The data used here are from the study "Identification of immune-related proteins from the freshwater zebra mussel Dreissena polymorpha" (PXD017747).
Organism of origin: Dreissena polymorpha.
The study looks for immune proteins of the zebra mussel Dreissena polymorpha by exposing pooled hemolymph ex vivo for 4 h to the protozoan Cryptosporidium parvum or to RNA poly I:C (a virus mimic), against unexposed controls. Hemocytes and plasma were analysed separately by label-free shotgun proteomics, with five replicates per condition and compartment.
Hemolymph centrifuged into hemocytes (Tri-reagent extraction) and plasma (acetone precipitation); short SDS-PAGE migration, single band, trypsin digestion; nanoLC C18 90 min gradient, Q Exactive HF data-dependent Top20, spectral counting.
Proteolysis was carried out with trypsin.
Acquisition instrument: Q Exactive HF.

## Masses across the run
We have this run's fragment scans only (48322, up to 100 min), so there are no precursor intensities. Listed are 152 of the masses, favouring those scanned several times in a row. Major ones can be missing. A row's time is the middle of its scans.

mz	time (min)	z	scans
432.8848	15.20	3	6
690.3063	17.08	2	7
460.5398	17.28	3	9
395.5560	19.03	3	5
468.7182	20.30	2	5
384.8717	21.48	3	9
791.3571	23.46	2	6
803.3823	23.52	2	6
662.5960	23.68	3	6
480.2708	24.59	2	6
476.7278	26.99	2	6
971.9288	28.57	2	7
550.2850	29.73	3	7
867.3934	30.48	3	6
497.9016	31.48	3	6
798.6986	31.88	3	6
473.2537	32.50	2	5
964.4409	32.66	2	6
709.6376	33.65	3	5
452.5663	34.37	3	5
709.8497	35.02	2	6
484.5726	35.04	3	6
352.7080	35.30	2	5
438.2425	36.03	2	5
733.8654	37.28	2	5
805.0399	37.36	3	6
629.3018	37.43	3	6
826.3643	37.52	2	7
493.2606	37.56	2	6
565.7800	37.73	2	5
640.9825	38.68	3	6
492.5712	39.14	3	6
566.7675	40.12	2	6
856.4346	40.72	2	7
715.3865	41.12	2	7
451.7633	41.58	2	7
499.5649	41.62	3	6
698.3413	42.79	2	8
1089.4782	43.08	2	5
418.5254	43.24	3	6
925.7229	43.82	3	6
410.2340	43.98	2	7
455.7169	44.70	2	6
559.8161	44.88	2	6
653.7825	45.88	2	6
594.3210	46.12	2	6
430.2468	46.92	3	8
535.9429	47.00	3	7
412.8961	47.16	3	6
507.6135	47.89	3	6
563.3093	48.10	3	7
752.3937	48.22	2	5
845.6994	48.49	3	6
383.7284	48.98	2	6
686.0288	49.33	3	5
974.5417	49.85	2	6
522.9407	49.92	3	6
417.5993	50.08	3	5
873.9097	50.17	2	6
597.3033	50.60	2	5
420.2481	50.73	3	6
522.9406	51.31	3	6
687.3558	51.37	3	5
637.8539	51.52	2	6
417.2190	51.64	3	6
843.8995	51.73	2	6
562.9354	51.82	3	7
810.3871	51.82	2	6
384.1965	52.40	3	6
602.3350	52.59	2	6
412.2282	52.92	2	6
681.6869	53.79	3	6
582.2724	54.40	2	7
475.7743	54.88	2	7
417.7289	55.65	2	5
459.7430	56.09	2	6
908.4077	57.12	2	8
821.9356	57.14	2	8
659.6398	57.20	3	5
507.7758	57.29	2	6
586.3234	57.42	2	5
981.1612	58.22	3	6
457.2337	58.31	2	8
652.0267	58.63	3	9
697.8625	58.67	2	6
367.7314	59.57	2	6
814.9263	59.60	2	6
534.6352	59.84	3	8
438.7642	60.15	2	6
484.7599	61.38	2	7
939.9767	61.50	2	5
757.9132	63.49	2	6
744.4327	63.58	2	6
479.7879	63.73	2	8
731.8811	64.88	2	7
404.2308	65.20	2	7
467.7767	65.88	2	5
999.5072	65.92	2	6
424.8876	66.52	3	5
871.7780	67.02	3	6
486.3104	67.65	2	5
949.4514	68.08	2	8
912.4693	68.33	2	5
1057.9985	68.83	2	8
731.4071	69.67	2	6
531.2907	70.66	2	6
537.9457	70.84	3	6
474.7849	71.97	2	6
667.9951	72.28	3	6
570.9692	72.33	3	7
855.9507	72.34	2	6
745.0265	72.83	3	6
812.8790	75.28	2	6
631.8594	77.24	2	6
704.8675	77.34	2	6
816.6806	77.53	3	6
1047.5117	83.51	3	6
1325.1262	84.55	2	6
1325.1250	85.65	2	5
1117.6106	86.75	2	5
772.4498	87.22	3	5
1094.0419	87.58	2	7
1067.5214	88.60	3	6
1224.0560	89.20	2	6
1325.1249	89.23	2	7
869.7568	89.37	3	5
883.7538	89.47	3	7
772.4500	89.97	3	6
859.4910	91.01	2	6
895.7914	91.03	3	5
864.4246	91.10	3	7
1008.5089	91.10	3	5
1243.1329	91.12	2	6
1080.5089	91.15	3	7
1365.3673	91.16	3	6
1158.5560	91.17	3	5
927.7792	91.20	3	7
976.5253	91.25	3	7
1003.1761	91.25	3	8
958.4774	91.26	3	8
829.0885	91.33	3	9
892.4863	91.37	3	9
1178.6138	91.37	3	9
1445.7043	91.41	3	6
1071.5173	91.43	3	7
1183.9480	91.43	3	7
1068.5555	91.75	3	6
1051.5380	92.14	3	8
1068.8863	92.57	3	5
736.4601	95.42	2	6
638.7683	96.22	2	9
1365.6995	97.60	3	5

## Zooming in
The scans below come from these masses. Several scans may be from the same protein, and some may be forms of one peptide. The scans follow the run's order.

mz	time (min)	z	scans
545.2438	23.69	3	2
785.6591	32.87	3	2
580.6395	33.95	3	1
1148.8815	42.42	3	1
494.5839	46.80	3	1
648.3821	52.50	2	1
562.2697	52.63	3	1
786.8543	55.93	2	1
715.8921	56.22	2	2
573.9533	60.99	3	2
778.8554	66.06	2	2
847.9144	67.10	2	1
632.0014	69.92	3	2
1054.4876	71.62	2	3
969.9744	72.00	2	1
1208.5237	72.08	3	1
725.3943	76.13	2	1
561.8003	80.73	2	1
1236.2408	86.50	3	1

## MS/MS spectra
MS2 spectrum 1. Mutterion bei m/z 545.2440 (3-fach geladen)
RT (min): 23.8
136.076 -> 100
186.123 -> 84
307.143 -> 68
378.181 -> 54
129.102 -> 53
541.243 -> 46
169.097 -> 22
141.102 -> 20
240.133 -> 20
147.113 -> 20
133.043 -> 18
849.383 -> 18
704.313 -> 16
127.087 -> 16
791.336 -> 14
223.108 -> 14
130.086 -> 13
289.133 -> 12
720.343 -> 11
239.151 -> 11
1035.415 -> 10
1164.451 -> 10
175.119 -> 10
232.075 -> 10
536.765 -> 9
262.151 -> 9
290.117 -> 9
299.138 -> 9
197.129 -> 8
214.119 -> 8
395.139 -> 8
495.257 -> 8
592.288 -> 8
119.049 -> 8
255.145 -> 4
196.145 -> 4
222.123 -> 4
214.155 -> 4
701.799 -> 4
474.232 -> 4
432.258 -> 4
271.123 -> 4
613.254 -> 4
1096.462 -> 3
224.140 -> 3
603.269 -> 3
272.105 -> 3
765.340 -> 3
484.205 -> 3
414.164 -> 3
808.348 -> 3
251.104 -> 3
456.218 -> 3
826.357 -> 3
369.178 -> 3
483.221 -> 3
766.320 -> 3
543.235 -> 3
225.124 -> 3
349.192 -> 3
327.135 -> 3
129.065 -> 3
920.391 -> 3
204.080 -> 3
Putative peptide: NVQKEDESYYAC(cam)K
Match confidence: very high, 99%
Source protein: Uncharacterized protein (DPMN_031592, A0A9D4M2L8)
Marked peaks: 136.076 is immonium Y, 186.123 is a2, 307.143 is y2, 378.181 is y3, 129.102 is y1-18, 541.243 is y4, 147.113 is y1, 133.043 is immonium C(cam), 704.313 is y5, 791.336 is y6, 223.108 is internal SY-28, 130.086 is y1-17, 289.133 is y2-18, 1035.415 is y8, 1164.451 is y9, 232.075 is internal AC(cam), 290.117 is y2-17, 299.138 is internal YY-28, 214.119 is b2, 395.139 is internal YAC(cam), 701.799 is y11-18^2, 271.123 is y4^2, 414.164 is internal SYY, 251.104 is internal SY, 826.357 is b7-17, 327.135 is internal YY, 920.391 is y7, 204.080 is internal AC(cam)-28

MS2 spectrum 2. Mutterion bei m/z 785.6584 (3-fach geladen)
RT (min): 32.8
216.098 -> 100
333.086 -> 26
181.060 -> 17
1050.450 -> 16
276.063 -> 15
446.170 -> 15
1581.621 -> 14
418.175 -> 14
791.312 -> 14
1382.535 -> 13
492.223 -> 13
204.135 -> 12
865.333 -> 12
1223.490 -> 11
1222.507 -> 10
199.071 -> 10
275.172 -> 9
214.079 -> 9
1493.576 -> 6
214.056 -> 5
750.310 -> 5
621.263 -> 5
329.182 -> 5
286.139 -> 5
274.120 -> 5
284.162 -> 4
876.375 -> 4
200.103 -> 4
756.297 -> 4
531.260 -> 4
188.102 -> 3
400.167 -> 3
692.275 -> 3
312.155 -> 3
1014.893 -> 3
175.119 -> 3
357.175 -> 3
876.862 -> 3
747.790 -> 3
Putative peptide: SQIC(cam)DGIAQC(cam)GDGKDEEGC(cam)AGK
Match confidence: very high, 99%
Source protein: Ig-like domain-containing protein (DPMN_071256, A0A9D3Z289)
Marked peaks: 216.098 is b2, 333.086 is internal C(cam)DG, 1050.450 is y10, 276.063 is internal C(cam)D, 446.170 is internal IC(cam)DG, 1581.621 is y15, 418.175 is y4-17, 791.312 is y15^2, 1382.535 is y13, 492.223 is y5, 204.135 is y2, 865.333 is y8, 1222.507 is y12, 199.071 is b2-17, 275.172 is y3, 1493.576 is y14-17, 750.310 is y7, 621.263 is y6, 329.182 is b3, 286.139 is internal DGI, 274.120 is internal IC(cam), 876.375 is y17^2, 200.103 is internal AQ, 188.102 is a2, 312.155 is b3-17, 357.175 is internal DGIA

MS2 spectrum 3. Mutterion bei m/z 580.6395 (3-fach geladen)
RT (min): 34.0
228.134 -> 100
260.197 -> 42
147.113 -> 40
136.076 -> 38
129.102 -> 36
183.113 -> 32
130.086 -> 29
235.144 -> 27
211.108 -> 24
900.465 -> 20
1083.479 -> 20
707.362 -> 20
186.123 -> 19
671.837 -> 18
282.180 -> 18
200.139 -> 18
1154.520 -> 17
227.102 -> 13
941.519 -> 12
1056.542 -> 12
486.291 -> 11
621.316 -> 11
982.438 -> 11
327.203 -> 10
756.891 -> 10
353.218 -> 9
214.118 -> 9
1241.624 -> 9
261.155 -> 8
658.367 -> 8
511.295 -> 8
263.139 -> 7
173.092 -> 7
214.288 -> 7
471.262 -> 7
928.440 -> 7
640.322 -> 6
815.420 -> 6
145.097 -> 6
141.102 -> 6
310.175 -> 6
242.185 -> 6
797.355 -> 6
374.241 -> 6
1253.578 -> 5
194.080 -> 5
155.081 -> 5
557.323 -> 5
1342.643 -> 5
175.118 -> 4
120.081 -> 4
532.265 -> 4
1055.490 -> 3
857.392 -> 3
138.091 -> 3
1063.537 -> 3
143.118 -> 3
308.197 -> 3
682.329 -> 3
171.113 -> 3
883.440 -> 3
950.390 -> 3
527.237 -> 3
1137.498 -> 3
Putative peptide: LNVATGQDNNRAPEIK
Match confidence: very high, 99%
Source protein: Ig-like domain-containing protein (DPMN_071256, A0A9D3Z289)
Marked peaks: 228.134 is b2, 260.197 is y2, 147.113 is y1, 129.102 is y1-18, 130.086 is y1-17, 211.108 is b2-17, 707.362 is y13^2, 186.123 is internal NV-28, 671.837 is y12^2, 200.139 is a2, 227.102 is internal PE, 941.519 is y8, 1056.542 is y9, 486.291 is y4, 621.316 is y11^2, 327.203 is b3, 756.891 is y14^2, 214.118 is internal NV, 1241.624 is y11, 173.092 is internal AT, 471.262 is y8^2, 145.097 is internal AT-28, 310.175 is b3-17, 242.185 is y2-18, 155.081 is internal AT-18, 143.118 is internal VA-28, 171.113 is internal VA

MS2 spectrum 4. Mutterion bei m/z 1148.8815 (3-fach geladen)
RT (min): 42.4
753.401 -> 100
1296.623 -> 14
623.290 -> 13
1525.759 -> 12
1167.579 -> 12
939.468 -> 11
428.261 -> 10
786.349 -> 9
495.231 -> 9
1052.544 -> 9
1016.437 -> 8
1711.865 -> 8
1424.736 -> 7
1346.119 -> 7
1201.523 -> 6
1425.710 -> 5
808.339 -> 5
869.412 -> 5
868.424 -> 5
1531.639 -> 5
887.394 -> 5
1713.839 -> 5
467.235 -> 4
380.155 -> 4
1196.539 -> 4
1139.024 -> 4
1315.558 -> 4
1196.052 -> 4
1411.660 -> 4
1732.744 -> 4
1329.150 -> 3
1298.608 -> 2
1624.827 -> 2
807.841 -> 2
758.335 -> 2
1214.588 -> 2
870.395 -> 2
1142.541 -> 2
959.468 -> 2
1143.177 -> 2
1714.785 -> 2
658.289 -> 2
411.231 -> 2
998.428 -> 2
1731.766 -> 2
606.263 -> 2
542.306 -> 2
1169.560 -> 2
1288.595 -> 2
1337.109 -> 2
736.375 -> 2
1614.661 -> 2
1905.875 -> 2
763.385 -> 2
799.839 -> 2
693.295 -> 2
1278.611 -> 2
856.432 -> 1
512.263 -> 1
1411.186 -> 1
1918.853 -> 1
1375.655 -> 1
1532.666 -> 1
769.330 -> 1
Putative peptide: VGSNHQYTEGQNSETVSVTKEDIADPNNPGVR selected as M+2
Match confidence: high, 95%
Source protein: Uncharacterized protein (DPMN_031592, A0A9D4M2L8)
Marked peaks: 753.401 is y7, 1296.623 is y12, 623.290 is b6, 1525.759 is y14, 1167.579 is y11, 939.468 is y9, 428.261 is y4, 786.349 is b7, 495.231 is b5, 1052.544 is y10, 1016.437 is b9, 1711.865 is y16, 1424.736 is y13, 1201.523 is b11, 808.339 is b15-17^2, 868.424 is y8, 1531.639 is b14, 887.394 is b8, 467.235 is a5, 1315.558 is b12, 1196.052 is b22^2, 1329.150 is y25^2, 1624.827 is y15, 807.841 is b15-18^2, 1142.541 is precursor-17^3, 658.289 is b12^2, 411.231 is y4-17, 998.428 is b9-18, 1731.766 is b16, 606.263 is b6-17, 542.306 is y5, 1337.109 is b25-17^2, 736.375 is y7-17, 1614.661 is b15-18, 763.385 is y14^2, 693.295 is b13-17^2, 1278.611 is y24^2, 856.432 is y16^2, 769.330 is b7-17

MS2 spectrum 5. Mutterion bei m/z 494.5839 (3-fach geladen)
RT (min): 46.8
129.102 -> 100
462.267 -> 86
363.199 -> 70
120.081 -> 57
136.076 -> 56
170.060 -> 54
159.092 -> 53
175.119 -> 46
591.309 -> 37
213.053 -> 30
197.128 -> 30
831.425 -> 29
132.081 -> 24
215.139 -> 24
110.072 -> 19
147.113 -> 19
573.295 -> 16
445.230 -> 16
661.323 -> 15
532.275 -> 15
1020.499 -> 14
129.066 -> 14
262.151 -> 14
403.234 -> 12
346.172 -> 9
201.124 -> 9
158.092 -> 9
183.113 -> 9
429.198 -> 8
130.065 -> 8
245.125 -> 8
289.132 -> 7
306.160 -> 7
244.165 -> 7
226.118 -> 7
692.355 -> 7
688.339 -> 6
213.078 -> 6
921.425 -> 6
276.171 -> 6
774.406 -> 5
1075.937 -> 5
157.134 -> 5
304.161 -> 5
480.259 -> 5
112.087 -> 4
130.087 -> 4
Putative peptide: WFKVDNTEVTSR
Match confidence: very high, 99%
Source protein: Uncharacterized protein (DPMN_031592, A0A9D4M2L8)
Marked peaks: 462.267 is y4, 363.199 is y3, 120.081 is immonium F, 159.092 is immonium W, 175.119 is y1, 591.309 is y5, 573.295 is y5-18, 262.151 is y2, 346.172 is y3-17, 201.124 is internal VT, 158.092 is y1-17, 183.113 is internal VT-18, 245.125 is y2-17, 306.160 is a2, 692.355 is y6, 921.425 is y8, 276.171 is internal FK, 112.087 is immonium R-17

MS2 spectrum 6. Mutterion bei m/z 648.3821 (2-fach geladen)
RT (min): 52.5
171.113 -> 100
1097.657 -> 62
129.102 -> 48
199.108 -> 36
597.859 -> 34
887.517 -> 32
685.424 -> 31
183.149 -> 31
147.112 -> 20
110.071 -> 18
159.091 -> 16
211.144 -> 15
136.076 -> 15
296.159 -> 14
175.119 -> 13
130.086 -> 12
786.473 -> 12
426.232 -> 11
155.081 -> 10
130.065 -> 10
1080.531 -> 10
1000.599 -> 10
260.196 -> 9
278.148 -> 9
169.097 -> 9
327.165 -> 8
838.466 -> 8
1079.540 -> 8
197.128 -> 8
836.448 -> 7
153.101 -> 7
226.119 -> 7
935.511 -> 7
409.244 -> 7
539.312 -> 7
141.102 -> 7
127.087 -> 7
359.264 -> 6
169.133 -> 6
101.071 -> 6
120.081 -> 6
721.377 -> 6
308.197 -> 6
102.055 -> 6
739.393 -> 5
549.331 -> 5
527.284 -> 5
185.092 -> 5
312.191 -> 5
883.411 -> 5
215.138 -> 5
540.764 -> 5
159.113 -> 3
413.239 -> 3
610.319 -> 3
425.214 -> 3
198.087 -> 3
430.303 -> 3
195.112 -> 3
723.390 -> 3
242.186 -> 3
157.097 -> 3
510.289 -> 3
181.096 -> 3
Putative peptide: TPPITTPSAAVIK
Match confidence: very high, 99%
Source protein: Uncharacterized protein (DPMN_031592, A0A9D4M2L8)
Marked peaks: 171.113 is a2, 1097.657 is y11, 129.102 is y1-18, 199.108 is b2, 597.859 is y12^2, 887.517 is y9, 685.424 is y7, 183.149 is internal PI-28, 147.112 is y1, 211.144 is internal PI, 296.159 is b3, 130.086 is y1-17, 786.473 is y8, 426.232 is internal PSAAV, 1000.599 is y10, 260.196 is y2, 278.148 is b3-18, 327.165 is internal PSAA, 197.128 is internal IT-18, 409.244 is b4, 359.264 is y3, 308.197 is internal PPI, 549.331 is y11^2, 185.092 is internal PS, 312.191 is internal PIT, 215.138 is internal IT, 413.239 is internal PITT, 430.303 is y4, 195.112 is internal PP, 242.186 is y2-18, 157.097 is internal PS-28, 510.289 is b5, 181.096 is b2-18

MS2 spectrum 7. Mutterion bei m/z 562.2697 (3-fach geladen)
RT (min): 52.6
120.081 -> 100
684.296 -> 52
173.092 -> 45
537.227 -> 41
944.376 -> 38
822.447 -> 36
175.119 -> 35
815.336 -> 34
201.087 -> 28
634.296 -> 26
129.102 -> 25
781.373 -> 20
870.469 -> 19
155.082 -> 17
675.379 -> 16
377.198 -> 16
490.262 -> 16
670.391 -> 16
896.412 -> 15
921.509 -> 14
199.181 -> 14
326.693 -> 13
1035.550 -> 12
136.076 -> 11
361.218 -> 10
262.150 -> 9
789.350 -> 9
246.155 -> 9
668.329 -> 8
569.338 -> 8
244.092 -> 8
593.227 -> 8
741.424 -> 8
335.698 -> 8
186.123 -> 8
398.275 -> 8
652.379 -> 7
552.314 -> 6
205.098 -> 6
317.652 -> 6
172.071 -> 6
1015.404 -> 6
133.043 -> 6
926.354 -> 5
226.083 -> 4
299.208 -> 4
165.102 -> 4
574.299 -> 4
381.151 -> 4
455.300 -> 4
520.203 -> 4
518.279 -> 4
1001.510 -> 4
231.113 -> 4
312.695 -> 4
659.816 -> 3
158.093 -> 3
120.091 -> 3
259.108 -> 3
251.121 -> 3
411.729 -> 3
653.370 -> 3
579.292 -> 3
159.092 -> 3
Putative peptide: KAVVGNTAEMFC(cam)MAR
Match confidence: very high, 99%
Source protein: Uncharacterized protein (DPMN_031592, A0A9D4M2L8)
Marked peaks: 120.081 is immonium F, 684.296 is y5, 173.092 is internal TA, 537.227 is y4, 944.376 is y7, 175.119 is y1, 815.336 is y6, 201.087 is internal AE, 870.469 is b9, 155.082 is internal TA-18, 377.198 is y3, 670.391 is b7, 326.693 is b7-18^2, 246.155 is y2, 569.338 is b6, 741.424 is b8, 335.698 is b7^2, 398.275 is b4, 652.379 is b7-18, 552.314 is b6-17, 172.071 is internal GN, 1015.404 is y8, 133.043 is immonium C(cam), 926.354 is y7-18, 299.208 is b3, 455.300 is b5, 520.203 is y4-17, 1001.510 is b10, 158.093 is y1-17, 653.370 is b7-17

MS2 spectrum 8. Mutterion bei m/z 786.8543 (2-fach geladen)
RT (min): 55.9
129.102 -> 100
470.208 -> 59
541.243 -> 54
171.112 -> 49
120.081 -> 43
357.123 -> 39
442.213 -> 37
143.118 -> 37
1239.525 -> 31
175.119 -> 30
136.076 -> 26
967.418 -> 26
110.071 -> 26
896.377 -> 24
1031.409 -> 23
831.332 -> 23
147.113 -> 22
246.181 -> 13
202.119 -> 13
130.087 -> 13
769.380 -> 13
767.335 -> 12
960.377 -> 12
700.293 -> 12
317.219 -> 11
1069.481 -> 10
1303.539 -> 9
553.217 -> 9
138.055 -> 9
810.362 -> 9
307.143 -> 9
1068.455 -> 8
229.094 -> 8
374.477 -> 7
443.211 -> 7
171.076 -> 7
Putative peptide: AVVGNTAEMFC(cam)M(ox)AR
Match confidence: high, 95%
Source protein: Uncharacterized protein (DPMN_031592, A0A9D4M2L8)
Marked peaks: 171.112 is b2, 120.081 is immonium F, 143.118 is a2, 1239.525 is y11-64, 175.119 is y1, 967.418 is y8-64, 896.377 is y7-64, 1031.409 is y8, 831.332 is y6, 767.335 is y6-64, 960.377 is y7, 700.293 is y5, 1303.539 is y11, 553.217 is y4, 1068.455 is y9-64

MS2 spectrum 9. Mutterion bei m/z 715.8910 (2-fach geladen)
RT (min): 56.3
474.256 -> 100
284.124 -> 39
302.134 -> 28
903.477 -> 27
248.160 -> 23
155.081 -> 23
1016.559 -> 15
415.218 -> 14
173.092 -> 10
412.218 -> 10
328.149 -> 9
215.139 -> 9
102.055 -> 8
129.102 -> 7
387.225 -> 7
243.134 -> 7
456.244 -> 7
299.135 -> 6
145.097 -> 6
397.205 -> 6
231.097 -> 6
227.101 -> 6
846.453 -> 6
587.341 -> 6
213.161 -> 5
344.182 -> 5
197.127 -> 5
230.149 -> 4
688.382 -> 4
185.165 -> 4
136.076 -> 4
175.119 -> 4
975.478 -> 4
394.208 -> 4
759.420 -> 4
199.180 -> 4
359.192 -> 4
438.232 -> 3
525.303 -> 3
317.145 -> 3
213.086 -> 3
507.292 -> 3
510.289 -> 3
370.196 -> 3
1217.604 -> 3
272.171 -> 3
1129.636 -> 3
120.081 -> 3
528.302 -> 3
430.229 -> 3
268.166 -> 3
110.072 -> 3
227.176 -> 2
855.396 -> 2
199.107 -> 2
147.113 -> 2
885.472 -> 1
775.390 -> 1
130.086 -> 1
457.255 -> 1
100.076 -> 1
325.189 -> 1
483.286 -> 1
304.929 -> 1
Putative peptide: ATEILGSATIPETK
Match confidence: very high, 99%
Source protein: Uncharacterized protein (DPMN_031592, A0A9D4M2L8)
Marked peaks: 474.256 is y4, 284.124 is b3-18, 302.134 is b3, 903.477 is y9, 248.160 is y2, 155.081 is b2-18, 1016.559 is y10, 415.218 is b4, 173.092 is b2, 328.149 is internal PET, 215.139 is internal TI, 102.055 is immonium E, 129.102 is y1-18, 387.225 is a4, 243.134 is internal EI, 456.244 is y4-18, 145.097 is a2, 397.205 is b4-18, 231.097 is internal TE, 227.101 is internal PE, 846.453 is y8, 587.341 is y5, 344.182 is internal TEI, 197.127 is internal TI-18, 230.149 is y2-18, 688.382 is y6, 759.420 is y7, 199.180 is internal IL-28, 359.192 is y3-18, 317.145 is internal GSAT, 213.086 is internal TE-18, 510.289 is b5-18, 1129.636 is y11, 528.302 is b5, 227.176 is internal IL, 199.107 is internal PE-28, 147.113 is y1, 885.472 is y9-18, 130.086 is y1-17

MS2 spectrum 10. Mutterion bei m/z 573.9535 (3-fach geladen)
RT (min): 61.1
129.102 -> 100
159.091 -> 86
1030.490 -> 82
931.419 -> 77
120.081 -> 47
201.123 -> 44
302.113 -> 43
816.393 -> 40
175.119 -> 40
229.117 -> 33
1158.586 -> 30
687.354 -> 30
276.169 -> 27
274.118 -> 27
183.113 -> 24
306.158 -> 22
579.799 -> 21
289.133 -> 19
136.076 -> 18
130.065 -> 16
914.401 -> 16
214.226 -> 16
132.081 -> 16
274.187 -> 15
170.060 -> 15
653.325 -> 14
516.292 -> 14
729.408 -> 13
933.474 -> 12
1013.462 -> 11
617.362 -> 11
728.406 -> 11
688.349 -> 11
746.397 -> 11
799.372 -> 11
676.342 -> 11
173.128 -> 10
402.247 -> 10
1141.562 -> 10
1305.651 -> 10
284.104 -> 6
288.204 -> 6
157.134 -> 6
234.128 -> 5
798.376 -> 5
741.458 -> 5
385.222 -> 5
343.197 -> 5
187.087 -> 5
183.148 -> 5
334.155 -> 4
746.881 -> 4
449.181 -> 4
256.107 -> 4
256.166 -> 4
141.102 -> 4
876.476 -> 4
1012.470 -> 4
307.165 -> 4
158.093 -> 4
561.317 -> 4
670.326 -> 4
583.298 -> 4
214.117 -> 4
Putative peptide: IDWFKVDENGNQVR
Match confidence: very high, 99%
Source protein: Uncharacterized protein (DPMN_031592, A0A9D4M2L8)
Marked peaks: 159.091 is immonium W, 1030.490 is y9, 931.419 is y8, 120.081 is immonium F, 201.123 is a2, 302.113 is internal DW, 816.393 is y7, 175.119 is y1, 229.117 is b2, 1158.586 is y10, 687.354 is y6, 276.169 is internal FK, 274.118 is internal DW-28, 306.158 is internal WF-28, 579.799 is y10^2, 914.401 is y8-17, 274.187 is y2, 653.325 is y11^2, 516.292 is y4, 1013.462 is y9-17, 799.372 is y7-17, 402.247 is y3, 1141.562 is y10-17, 1305.651 is y11, 798.376 is y7-18, 385.222 is y3-17, 343.197 is internal KVD, 334.155 is internal WF, 449.181 is internal DWF, 1012.470 is y9-18, 158.093 is y1-17, 561.317 is internal WFKV, 670.326 is y6-17

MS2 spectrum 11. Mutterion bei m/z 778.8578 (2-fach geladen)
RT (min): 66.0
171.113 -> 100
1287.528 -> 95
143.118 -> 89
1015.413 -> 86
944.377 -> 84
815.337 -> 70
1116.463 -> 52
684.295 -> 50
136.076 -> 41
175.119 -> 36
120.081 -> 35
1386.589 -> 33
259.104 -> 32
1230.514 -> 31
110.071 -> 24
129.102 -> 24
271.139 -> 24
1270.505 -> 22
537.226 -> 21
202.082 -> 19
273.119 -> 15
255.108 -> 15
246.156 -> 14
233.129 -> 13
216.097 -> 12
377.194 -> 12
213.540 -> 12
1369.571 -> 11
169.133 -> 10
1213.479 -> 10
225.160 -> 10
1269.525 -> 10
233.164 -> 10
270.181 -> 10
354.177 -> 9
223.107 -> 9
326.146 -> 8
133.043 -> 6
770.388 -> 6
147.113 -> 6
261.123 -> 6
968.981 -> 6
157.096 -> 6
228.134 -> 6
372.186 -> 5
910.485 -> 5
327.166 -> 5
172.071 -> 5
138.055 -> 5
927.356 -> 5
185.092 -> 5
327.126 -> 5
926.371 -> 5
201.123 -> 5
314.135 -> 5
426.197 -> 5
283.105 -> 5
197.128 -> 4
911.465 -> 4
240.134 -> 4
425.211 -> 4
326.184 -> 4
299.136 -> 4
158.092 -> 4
Against scan 8, the neutral mass is about 15.99 Da lighter. Shared peaks include scan 8's b2 and y1. Shifted by that mass: that scan's y4 to 537.226, y5 to 684.295, y6 to 815.337, y7 to 944.377, y8 to 1015.413.
Putative peptide: AVVGNTAEMFC(cam)MAR
Match confidence: very high, 99%
Source protein: Uncharacterized protein (DPMN_031592, A0A9D4M2L8)
Marked peaks: 171.113 is b2, 1287.528 is y11, 143.118 is a2, 1015.413 is y8, 944.377 is y7, 815.337 is y6, 1116.463 is y9, 684.295 is y5, 175.119 is y1, 120.081 is immonium F, 1386.589 is y12, 1230.514 is y10, 129.102 is internal VG-28, 271.139 is internal VGN, 1270.505 is y11-17, 537.226 is y4, 273.119 is internal GNT, 255.108 is internal GNT-18, 246.156 is y2, 216.097 is internal NT, 377.194 is y3, 1369.571 is y12-17, 1213.479 is y10-17, 1269.525 is y11-18, 270.181 is b3, 133.043 is immonium C(cam), 157.096 is internal VG, 372.186 is internal VGNT, 172.071 is internal GN, 927.356 is y7-17, 926.371 is y7-18, 158.092 is y1-17

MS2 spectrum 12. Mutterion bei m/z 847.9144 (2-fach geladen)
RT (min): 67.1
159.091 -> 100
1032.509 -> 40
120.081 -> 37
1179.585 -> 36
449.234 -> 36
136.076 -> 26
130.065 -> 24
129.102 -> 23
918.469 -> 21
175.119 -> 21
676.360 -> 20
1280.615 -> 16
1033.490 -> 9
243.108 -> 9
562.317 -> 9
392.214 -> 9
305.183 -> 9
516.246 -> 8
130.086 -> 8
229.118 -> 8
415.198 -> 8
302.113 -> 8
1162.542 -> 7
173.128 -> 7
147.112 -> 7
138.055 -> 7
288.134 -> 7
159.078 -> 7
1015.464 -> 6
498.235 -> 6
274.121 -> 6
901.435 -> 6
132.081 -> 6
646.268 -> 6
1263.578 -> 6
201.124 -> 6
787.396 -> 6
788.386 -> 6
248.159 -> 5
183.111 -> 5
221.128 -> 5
Putative peptide: IDWTFNNQNLGSGTK
Match confidence: very high, 99%
Source protein: Ig-like domain-containing protein (DPMN_071256, A0A9D3Z289)
Marked peaks: 159.091 is immonium W, 1032.509 is y10, 120.081 is immonium F, 1179.585 is y11, 449.234 is y5, 129.102 is y1-18, 918.469 is y9, 676.360 is y7, 1280.615 is y12, 243.108 is internal NQ, 562.317 is y6, 392.214 is y4, 305.183 is y3, 516.246 is b4, 130.086 is y1-17, 229.118 is b2, 415.198 is b3, 302.113 is internal DW, 1162.542 is y11-17, 147.112 is y1, 288.134 is internal WT, 159.078 is internal GT, 1015.464 is y10-17, 498.235 is b4-18, 274.121 is internal DW-28, 901.435 is y9-17, 1263.578 is y12-17, 201.124 is a2, 787.396 is y8-17, 248.159 is y2

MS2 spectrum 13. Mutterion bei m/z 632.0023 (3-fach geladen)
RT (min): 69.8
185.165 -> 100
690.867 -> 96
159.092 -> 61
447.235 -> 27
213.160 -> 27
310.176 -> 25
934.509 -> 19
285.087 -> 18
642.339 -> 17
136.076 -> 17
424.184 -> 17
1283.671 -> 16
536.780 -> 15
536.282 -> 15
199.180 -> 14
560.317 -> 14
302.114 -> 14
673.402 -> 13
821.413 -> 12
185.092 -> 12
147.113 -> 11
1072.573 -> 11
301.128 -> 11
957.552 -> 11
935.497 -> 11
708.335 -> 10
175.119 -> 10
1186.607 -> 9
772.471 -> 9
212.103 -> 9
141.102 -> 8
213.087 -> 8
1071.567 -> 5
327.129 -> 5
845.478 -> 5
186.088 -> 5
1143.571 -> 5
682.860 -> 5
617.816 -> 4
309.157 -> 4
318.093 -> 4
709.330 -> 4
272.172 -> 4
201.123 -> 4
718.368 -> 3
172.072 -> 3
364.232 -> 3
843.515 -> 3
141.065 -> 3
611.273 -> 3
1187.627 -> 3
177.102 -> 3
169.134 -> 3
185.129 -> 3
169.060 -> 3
Putative peptide: VIWDPPNDGGAVILHYK
Match confidence: very high, 99%
Source protein: Uncharacterized protein (DPMN_031592, A0A9D4M2L8)
Marked peaks: 185.165 is a2, 690.867 is y13^2, 159.092 is immonium W, 447.235 is y3, 213.160 is b2, 310.176 is y2, 642.339 is y12^2, 136.076 is immonium Y, 424.184 is internal DPPN, 1283.671 is y12, 560.317 is y4, 302.114 is internal WD, 673.402 is y5, 185.092 is internal DP-28, 147.113 is y1, 1072.573 is y10, 301.128 is internal HY, 957.552 is y9, 772.471 is y6, 212.103 is internal PN, 213.087 is internal DP, 327.129 is internal PND, 186.088 is internal GGA, 309.157 is internal PPN, 364.232 is internal ILH, 843.515 is y7

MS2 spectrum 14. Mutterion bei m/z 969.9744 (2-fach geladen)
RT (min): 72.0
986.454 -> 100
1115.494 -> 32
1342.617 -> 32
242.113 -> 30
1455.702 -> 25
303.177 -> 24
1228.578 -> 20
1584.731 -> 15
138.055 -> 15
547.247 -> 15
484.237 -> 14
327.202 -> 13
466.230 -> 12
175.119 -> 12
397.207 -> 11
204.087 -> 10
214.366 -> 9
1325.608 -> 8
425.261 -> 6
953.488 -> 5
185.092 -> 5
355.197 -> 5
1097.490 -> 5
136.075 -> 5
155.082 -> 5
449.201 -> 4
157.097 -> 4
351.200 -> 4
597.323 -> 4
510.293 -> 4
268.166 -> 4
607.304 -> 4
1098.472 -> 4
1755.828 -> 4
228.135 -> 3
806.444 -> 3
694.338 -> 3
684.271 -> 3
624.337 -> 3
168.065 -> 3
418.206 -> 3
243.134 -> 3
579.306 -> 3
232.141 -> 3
Putative peptide: SPGLELNLEPVQDEDAGR
Match confidence: very high, 99%
Source protein: Uncharacterized protein (DPMN_031592, A0A9D4M2L8)
Marked peaks: 986.454 is y9, 1115.494 is y10, 1342.617 is y12, 242.113 is b3, 1455.702 is y13, 303.177 is y3, 1228.578 is y11, 547.247 is y5, 484.237 is b5, 327.202 is a4, 466.230 is b5-18, 175.119 is y1, 397.207 is internal PGLE, 953.488 is b9, 185.092 is b2, 355.197 is b4, 1097.490 is y10-18, 155.082 is internal PG, 157.097 is a2, 597.323 is b6, 510.293 is internal PGLEL, 268.166 is internal PGL, 1098.472 is y10-17, 228.135 is internal LN, 806.444 is b8-18, 694.338 is b7-17, 624.337 is internal PGLELN, 418.206 is y4, 243.134 is internal LE, 232.141 is y2

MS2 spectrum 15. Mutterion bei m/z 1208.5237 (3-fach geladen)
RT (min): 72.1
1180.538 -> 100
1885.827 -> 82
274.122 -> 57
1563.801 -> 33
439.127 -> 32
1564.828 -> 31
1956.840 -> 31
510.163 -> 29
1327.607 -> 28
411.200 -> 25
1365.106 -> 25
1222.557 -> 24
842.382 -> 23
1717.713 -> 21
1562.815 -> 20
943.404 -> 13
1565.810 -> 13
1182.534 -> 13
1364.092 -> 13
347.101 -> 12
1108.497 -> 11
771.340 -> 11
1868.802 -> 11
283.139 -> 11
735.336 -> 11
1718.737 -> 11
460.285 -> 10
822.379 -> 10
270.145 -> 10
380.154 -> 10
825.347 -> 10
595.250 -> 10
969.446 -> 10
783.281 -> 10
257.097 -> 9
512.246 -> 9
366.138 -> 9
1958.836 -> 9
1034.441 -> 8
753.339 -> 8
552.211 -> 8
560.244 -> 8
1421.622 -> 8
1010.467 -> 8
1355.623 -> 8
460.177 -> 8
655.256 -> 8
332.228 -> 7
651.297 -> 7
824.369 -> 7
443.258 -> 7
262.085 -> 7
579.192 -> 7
Putative peptide: LC(cam)YDAC(cam)IPNAQTC(cam)VAPATC(cam)EFPNFSC(cam)DQGKK selected as M+1
Match confidence: very high, 99%
Source protein: Ig-like domain-containing protein (DPMN_071256, A0A9D3Z289)
Marked peaks: 1180.538 is y10, 1885.827 is y16, 274.122 is b2, 439.127 is internal C(cam)YD, 1956.840 is y17, 510.163 is internal C(cam)YDA, 1327.607 is y11, 411.200 is internal PNAQ, 1717.713 is y14, 943.404 is y16^2, 1364.092 is y24^2, 347.101 is internal DAC(cam), 1108.497 is y19^2, 1868.802 is y16-17, 283.139 is internal PNA, 735.336 is y6, 460.285 is y4, 822.379 is y7, 270.145 is internal PAT, 969.446 is y8, 783.281 is b6, 512.246 is internal PNAQT, 552.211 is b4, 332.228 is y3, 443.258 is y4-17, 262.085 is internal TC(cam)

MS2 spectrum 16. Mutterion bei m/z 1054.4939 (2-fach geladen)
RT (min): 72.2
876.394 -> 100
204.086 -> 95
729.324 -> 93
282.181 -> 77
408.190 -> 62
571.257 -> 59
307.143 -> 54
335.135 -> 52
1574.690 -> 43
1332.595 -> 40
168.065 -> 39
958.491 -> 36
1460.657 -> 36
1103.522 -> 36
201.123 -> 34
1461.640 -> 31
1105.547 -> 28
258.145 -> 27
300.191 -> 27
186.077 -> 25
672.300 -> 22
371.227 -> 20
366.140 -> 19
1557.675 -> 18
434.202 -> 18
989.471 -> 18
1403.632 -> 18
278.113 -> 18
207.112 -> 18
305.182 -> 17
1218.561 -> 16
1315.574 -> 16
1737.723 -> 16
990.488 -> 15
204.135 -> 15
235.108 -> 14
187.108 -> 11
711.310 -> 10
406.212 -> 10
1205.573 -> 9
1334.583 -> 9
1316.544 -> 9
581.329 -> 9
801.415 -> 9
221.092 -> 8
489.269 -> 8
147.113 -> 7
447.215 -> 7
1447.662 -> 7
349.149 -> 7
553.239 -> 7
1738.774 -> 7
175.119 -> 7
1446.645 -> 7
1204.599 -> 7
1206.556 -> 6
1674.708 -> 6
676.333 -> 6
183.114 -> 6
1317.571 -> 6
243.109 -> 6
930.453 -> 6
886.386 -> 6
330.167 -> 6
Putative peptide: LSVAYNGANDNIFGTYTC(cam)K
Match confidence: very high, 99%
Source protein: a variant or close relative of Uncharacterized protein (DPMN_031592, A0A9D4M2L8)
Marked peaks: 876.394 is y7, 729.324 is y6, 282.181 is b3-18, 408.190 is y3, 571.257 is y4, 307.143 is y2, 1574.690 is y14, 1332.595 is y11, 1460.657 is y13, 1103.522 is y9, 201.123 is b2, 258.145 is internal SVA, 300.191 is b3, 672.300 is y5, 371.227 is b4, 1557.675 is y14-17, 989.471 is y8, 1403.632 is y12, 278.113 is internal YN, 207.112 is internal AY-28, 1218.561 is y10, 1315.574 is y11-17, 1737.723 is y15, 235.108 is internal AY, 187.108 is internal SV, 711.310 is y6-18, 147.113 is y1, 349.149 is internal AYN, 553.239 is y4-18, 183.114 is b2-18, 243.109 is internal NGA
Probably co-isolated: YGNVVELQC(cam)DEGYYLTGK (2+, m/z 1054.49): 204.135 is y2, 221.092 is b2, 305.182 is y3, 335.135 is b3, 434.202 is b4, 581.329 is y5, 801.415 is y7, 930.453 is y8

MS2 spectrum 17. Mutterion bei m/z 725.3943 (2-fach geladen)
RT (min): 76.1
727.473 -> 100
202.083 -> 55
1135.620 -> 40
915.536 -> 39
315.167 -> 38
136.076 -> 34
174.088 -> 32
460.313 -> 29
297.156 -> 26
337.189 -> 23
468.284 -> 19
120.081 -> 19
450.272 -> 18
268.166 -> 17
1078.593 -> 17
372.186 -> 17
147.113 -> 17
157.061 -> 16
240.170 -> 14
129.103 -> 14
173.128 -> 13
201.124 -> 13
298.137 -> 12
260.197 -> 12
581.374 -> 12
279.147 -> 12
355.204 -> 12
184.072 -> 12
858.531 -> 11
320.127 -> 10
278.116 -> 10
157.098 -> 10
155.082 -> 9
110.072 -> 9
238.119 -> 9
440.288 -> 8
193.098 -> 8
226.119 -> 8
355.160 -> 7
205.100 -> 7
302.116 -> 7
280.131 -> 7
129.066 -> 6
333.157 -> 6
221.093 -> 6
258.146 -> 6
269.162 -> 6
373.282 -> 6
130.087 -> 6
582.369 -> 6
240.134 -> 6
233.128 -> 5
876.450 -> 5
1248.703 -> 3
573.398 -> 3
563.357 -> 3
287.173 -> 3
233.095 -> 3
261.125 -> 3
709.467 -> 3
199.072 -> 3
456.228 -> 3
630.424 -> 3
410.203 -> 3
Putative peptide: NSLGYGMPGISIIK
Match confidence: very high, 99%
Source protein: Uncharacterized protein (DPMN_031592, A0A9D4M2L8)
Marked peaks: 727.473 is y7, 202.083 is b2, 1135.620 is y11, 915.536 is y9, 315.167 is b3, 136.076 is immonium Y, 174.088 is a2, 460.313 is y4, 297.156 is b3-18, 468.284 is internal PGISI, 268.166 is internal PGI, 1078.593 is y10, 372.186 is b4, 147.113 is y1, 129.103 is y1-18, 173.128 is internal SL-28, 201.124 is internal SL, 298.137 is b3-17, 260.197 is y2, 184.072 is b2-18, 278.116 is internal GYG, 155.082 is internal PG, 193.098 is internal GY-28, 355.160 is b4-17, 221.093 is internal GY, 258.146 is internal SLG, 373.282 is y3, 130.087 is y1-17, 240.134 is internal SLG-18, 1248.703 is y12, 573.398 is y5, 287.173 is a3, 709.467 is y7-18, 630.424 is y6

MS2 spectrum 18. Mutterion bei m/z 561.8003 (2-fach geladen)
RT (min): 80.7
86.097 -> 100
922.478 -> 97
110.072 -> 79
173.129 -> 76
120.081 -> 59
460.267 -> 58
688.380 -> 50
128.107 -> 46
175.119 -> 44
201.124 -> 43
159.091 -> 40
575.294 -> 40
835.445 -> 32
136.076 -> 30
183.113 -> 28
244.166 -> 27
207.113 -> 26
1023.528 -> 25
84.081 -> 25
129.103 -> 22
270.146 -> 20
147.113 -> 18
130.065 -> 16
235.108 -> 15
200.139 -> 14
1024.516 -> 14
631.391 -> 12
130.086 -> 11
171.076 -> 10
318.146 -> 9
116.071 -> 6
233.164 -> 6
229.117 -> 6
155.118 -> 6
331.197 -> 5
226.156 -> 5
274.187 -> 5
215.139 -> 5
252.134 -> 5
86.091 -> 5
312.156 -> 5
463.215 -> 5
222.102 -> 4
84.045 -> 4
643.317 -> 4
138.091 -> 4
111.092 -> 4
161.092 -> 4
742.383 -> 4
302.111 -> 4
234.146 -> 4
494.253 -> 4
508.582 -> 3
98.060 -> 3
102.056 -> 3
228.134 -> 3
Putative peptide: VTSFLDWVR
Match confidence: very high, 99%
Source protein: Peptidase S1 domain-containing protein (DPMN_181289, A0A9D4DF04)
Marked peaks: 86.097 is immonium L/I, 922.478 is y7, 173.129 is a2, 120.081 is immonium F, 460.267 is y3, 688.380 is y5, 175.119 is y1, 201.124 is b2, 159.091 is immonium W, 575.294 is y4, 835.445 is y6, 183.113 is b2-18, 207.113 is internal SF-28, 1023.528 is y8, 270.146 is b3-18, 235.108 is internal SF, 229.117 is internal LD, 274.187 is y2

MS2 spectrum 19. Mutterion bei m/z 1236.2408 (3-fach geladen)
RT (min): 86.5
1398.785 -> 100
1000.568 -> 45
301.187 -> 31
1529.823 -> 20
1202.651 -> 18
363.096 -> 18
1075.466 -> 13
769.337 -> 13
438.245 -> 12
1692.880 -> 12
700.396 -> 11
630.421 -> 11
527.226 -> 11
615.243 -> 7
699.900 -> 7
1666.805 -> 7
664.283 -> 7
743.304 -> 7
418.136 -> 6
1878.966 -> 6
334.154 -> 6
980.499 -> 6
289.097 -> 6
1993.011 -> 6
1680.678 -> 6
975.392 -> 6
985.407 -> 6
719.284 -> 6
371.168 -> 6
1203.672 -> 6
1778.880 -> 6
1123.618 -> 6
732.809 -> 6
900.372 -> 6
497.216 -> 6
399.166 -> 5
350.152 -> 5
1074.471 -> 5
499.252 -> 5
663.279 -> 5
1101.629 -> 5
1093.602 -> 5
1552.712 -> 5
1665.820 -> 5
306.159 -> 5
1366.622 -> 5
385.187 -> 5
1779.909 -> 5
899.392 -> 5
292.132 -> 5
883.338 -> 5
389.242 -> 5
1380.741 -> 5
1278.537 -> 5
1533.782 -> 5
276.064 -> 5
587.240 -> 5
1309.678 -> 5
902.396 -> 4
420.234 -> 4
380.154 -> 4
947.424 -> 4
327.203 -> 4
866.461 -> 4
Putative peptide: TDPDWQNQMSYQWFWYMPVTTPTGDKIIEK selected as M+1
Match confidence: high, 90%
Source protein: Ig-like domain-containing protein (DPMN_071256, A0A9D3Z289)
Marked peaks: 1398.785 is y13, 1000.568 is y9, 1529.823 is y14, 1202.651 is y11, 1692.880 is y15, 700.396 is y13^2 iso1, 630.421 is y5, 527.226 is internal PDWQ, 615.243 is b5, 699.900 is y13^2, 743.304 is b6, 1878.966 is y16, 334.154 is internal WF, 1680.678 is b13, 985.407 is b8, 371.168 is internal QNQ, 497.216 is internal FWY, 399.166 is internal PDW, 350.152 is internal WY, 499.252 is internal PTGDK, 1101.629 is y10, 306.159 is internal WF-28, 292.132 is internal YQ, 389.242 is y3

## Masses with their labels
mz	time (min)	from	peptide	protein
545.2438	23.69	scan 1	NVQKEDESYYAC(cam)K	Uncharacterized protein (A0A9D4M2L8)
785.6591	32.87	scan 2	SQIC(cam)DGIAQC(cam)GDGKDEEGC(cam)AGK	Ig-like domain-containing protein (A0A9D3Z289)
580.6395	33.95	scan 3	LNVATGQDNNRAPEIK	Ig-like domain-containing protein (A0A9D3Z289)
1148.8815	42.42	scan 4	VGSNHQYTEGQNSETVSVTKEDIADPNNPGVR selected as M+2	Uncharacterized protein (A0A9D4M2L8)
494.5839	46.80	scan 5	WFKVDNTEVTSR	Uncharacterized protein (A0A9D4M2L8)
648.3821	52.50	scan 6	TPPITTPSAAVIK	Uncharacterized protein (A0A9D4M2L8)
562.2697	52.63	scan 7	KAVVGNTAEMFC(cam)MAR	Uncharacterized protein (A0A9D4M2L8)
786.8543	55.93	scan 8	AVVGNTAEMFC(cam)M(ox)AR	Uncharacterized protein (A0A9D4M2L8)
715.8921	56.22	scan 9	ATEILGSATIPETK	Uncharacterized protein (A0A9D4M2L8)
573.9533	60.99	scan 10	IDWFKVDENGNQVR	Uncharacterized protein (A0A9D4M2L8)
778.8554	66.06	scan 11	AVVGNTAEMFC(cam)MAR	Uncharacterized protein (A0A9D4M2L8)
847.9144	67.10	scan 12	IDWTFNNQNLGSGTK	Ig-like domain-containing protein (A0A9D3Z289)
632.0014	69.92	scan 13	VIWDPPNDGGAVILHYK	Uncharacterized protein (A0A9D4M2L8)
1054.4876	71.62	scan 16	LSVAYNGANDNIFGTYTC(cam)K	a variant or close relative of Uncharacterized protein (A0A9D4M2L8)
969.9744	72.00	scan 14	SPGLELNLEPVQDEDAGR	Uncharacterized protein (A0A9D4M2L8)
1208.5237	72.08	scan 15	LC(cam)YDAC(cam)IPNAQTC(cam)VAPATC(cam)EFPNFSC(cam)DQGKK selected as M+1	Ig-like domain-containing protein (A0A9D3Z289)
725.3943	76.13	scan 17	NSLGYGMPGISIIK	Uncharacterized protein (A0A9D4M2L8)
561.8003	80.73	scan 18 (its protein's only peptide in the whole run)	VTSFLDWVR	Peptidase S1 domain-containing protein (A0A9D4DF04) (rests on one peptide)
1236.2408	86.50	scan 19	TDPDWQNQMSYQWFWYMPVTTPTGDKIIEK selected as M+1	Ig-like domain-containing protein (A0A9D3Z289)

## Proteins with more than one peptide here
- Scans 1, 4, 5, 6, 7, 8, 9, 10, 11, 13, 14, 16 and 17: 12 peptides of Uncharacterized protein (DPMN_031592, A0A9D4M2L8) or of its close relatives.
- Scans 2, 3, 12, 15 and 19: 5 peptides of Ig-like domain-containing protein (DPMN_071256, A0A9D3Z289). These scans cover residues 225-240, 271-285, 425-455, 460-481 and 560-589 of its 805 residues.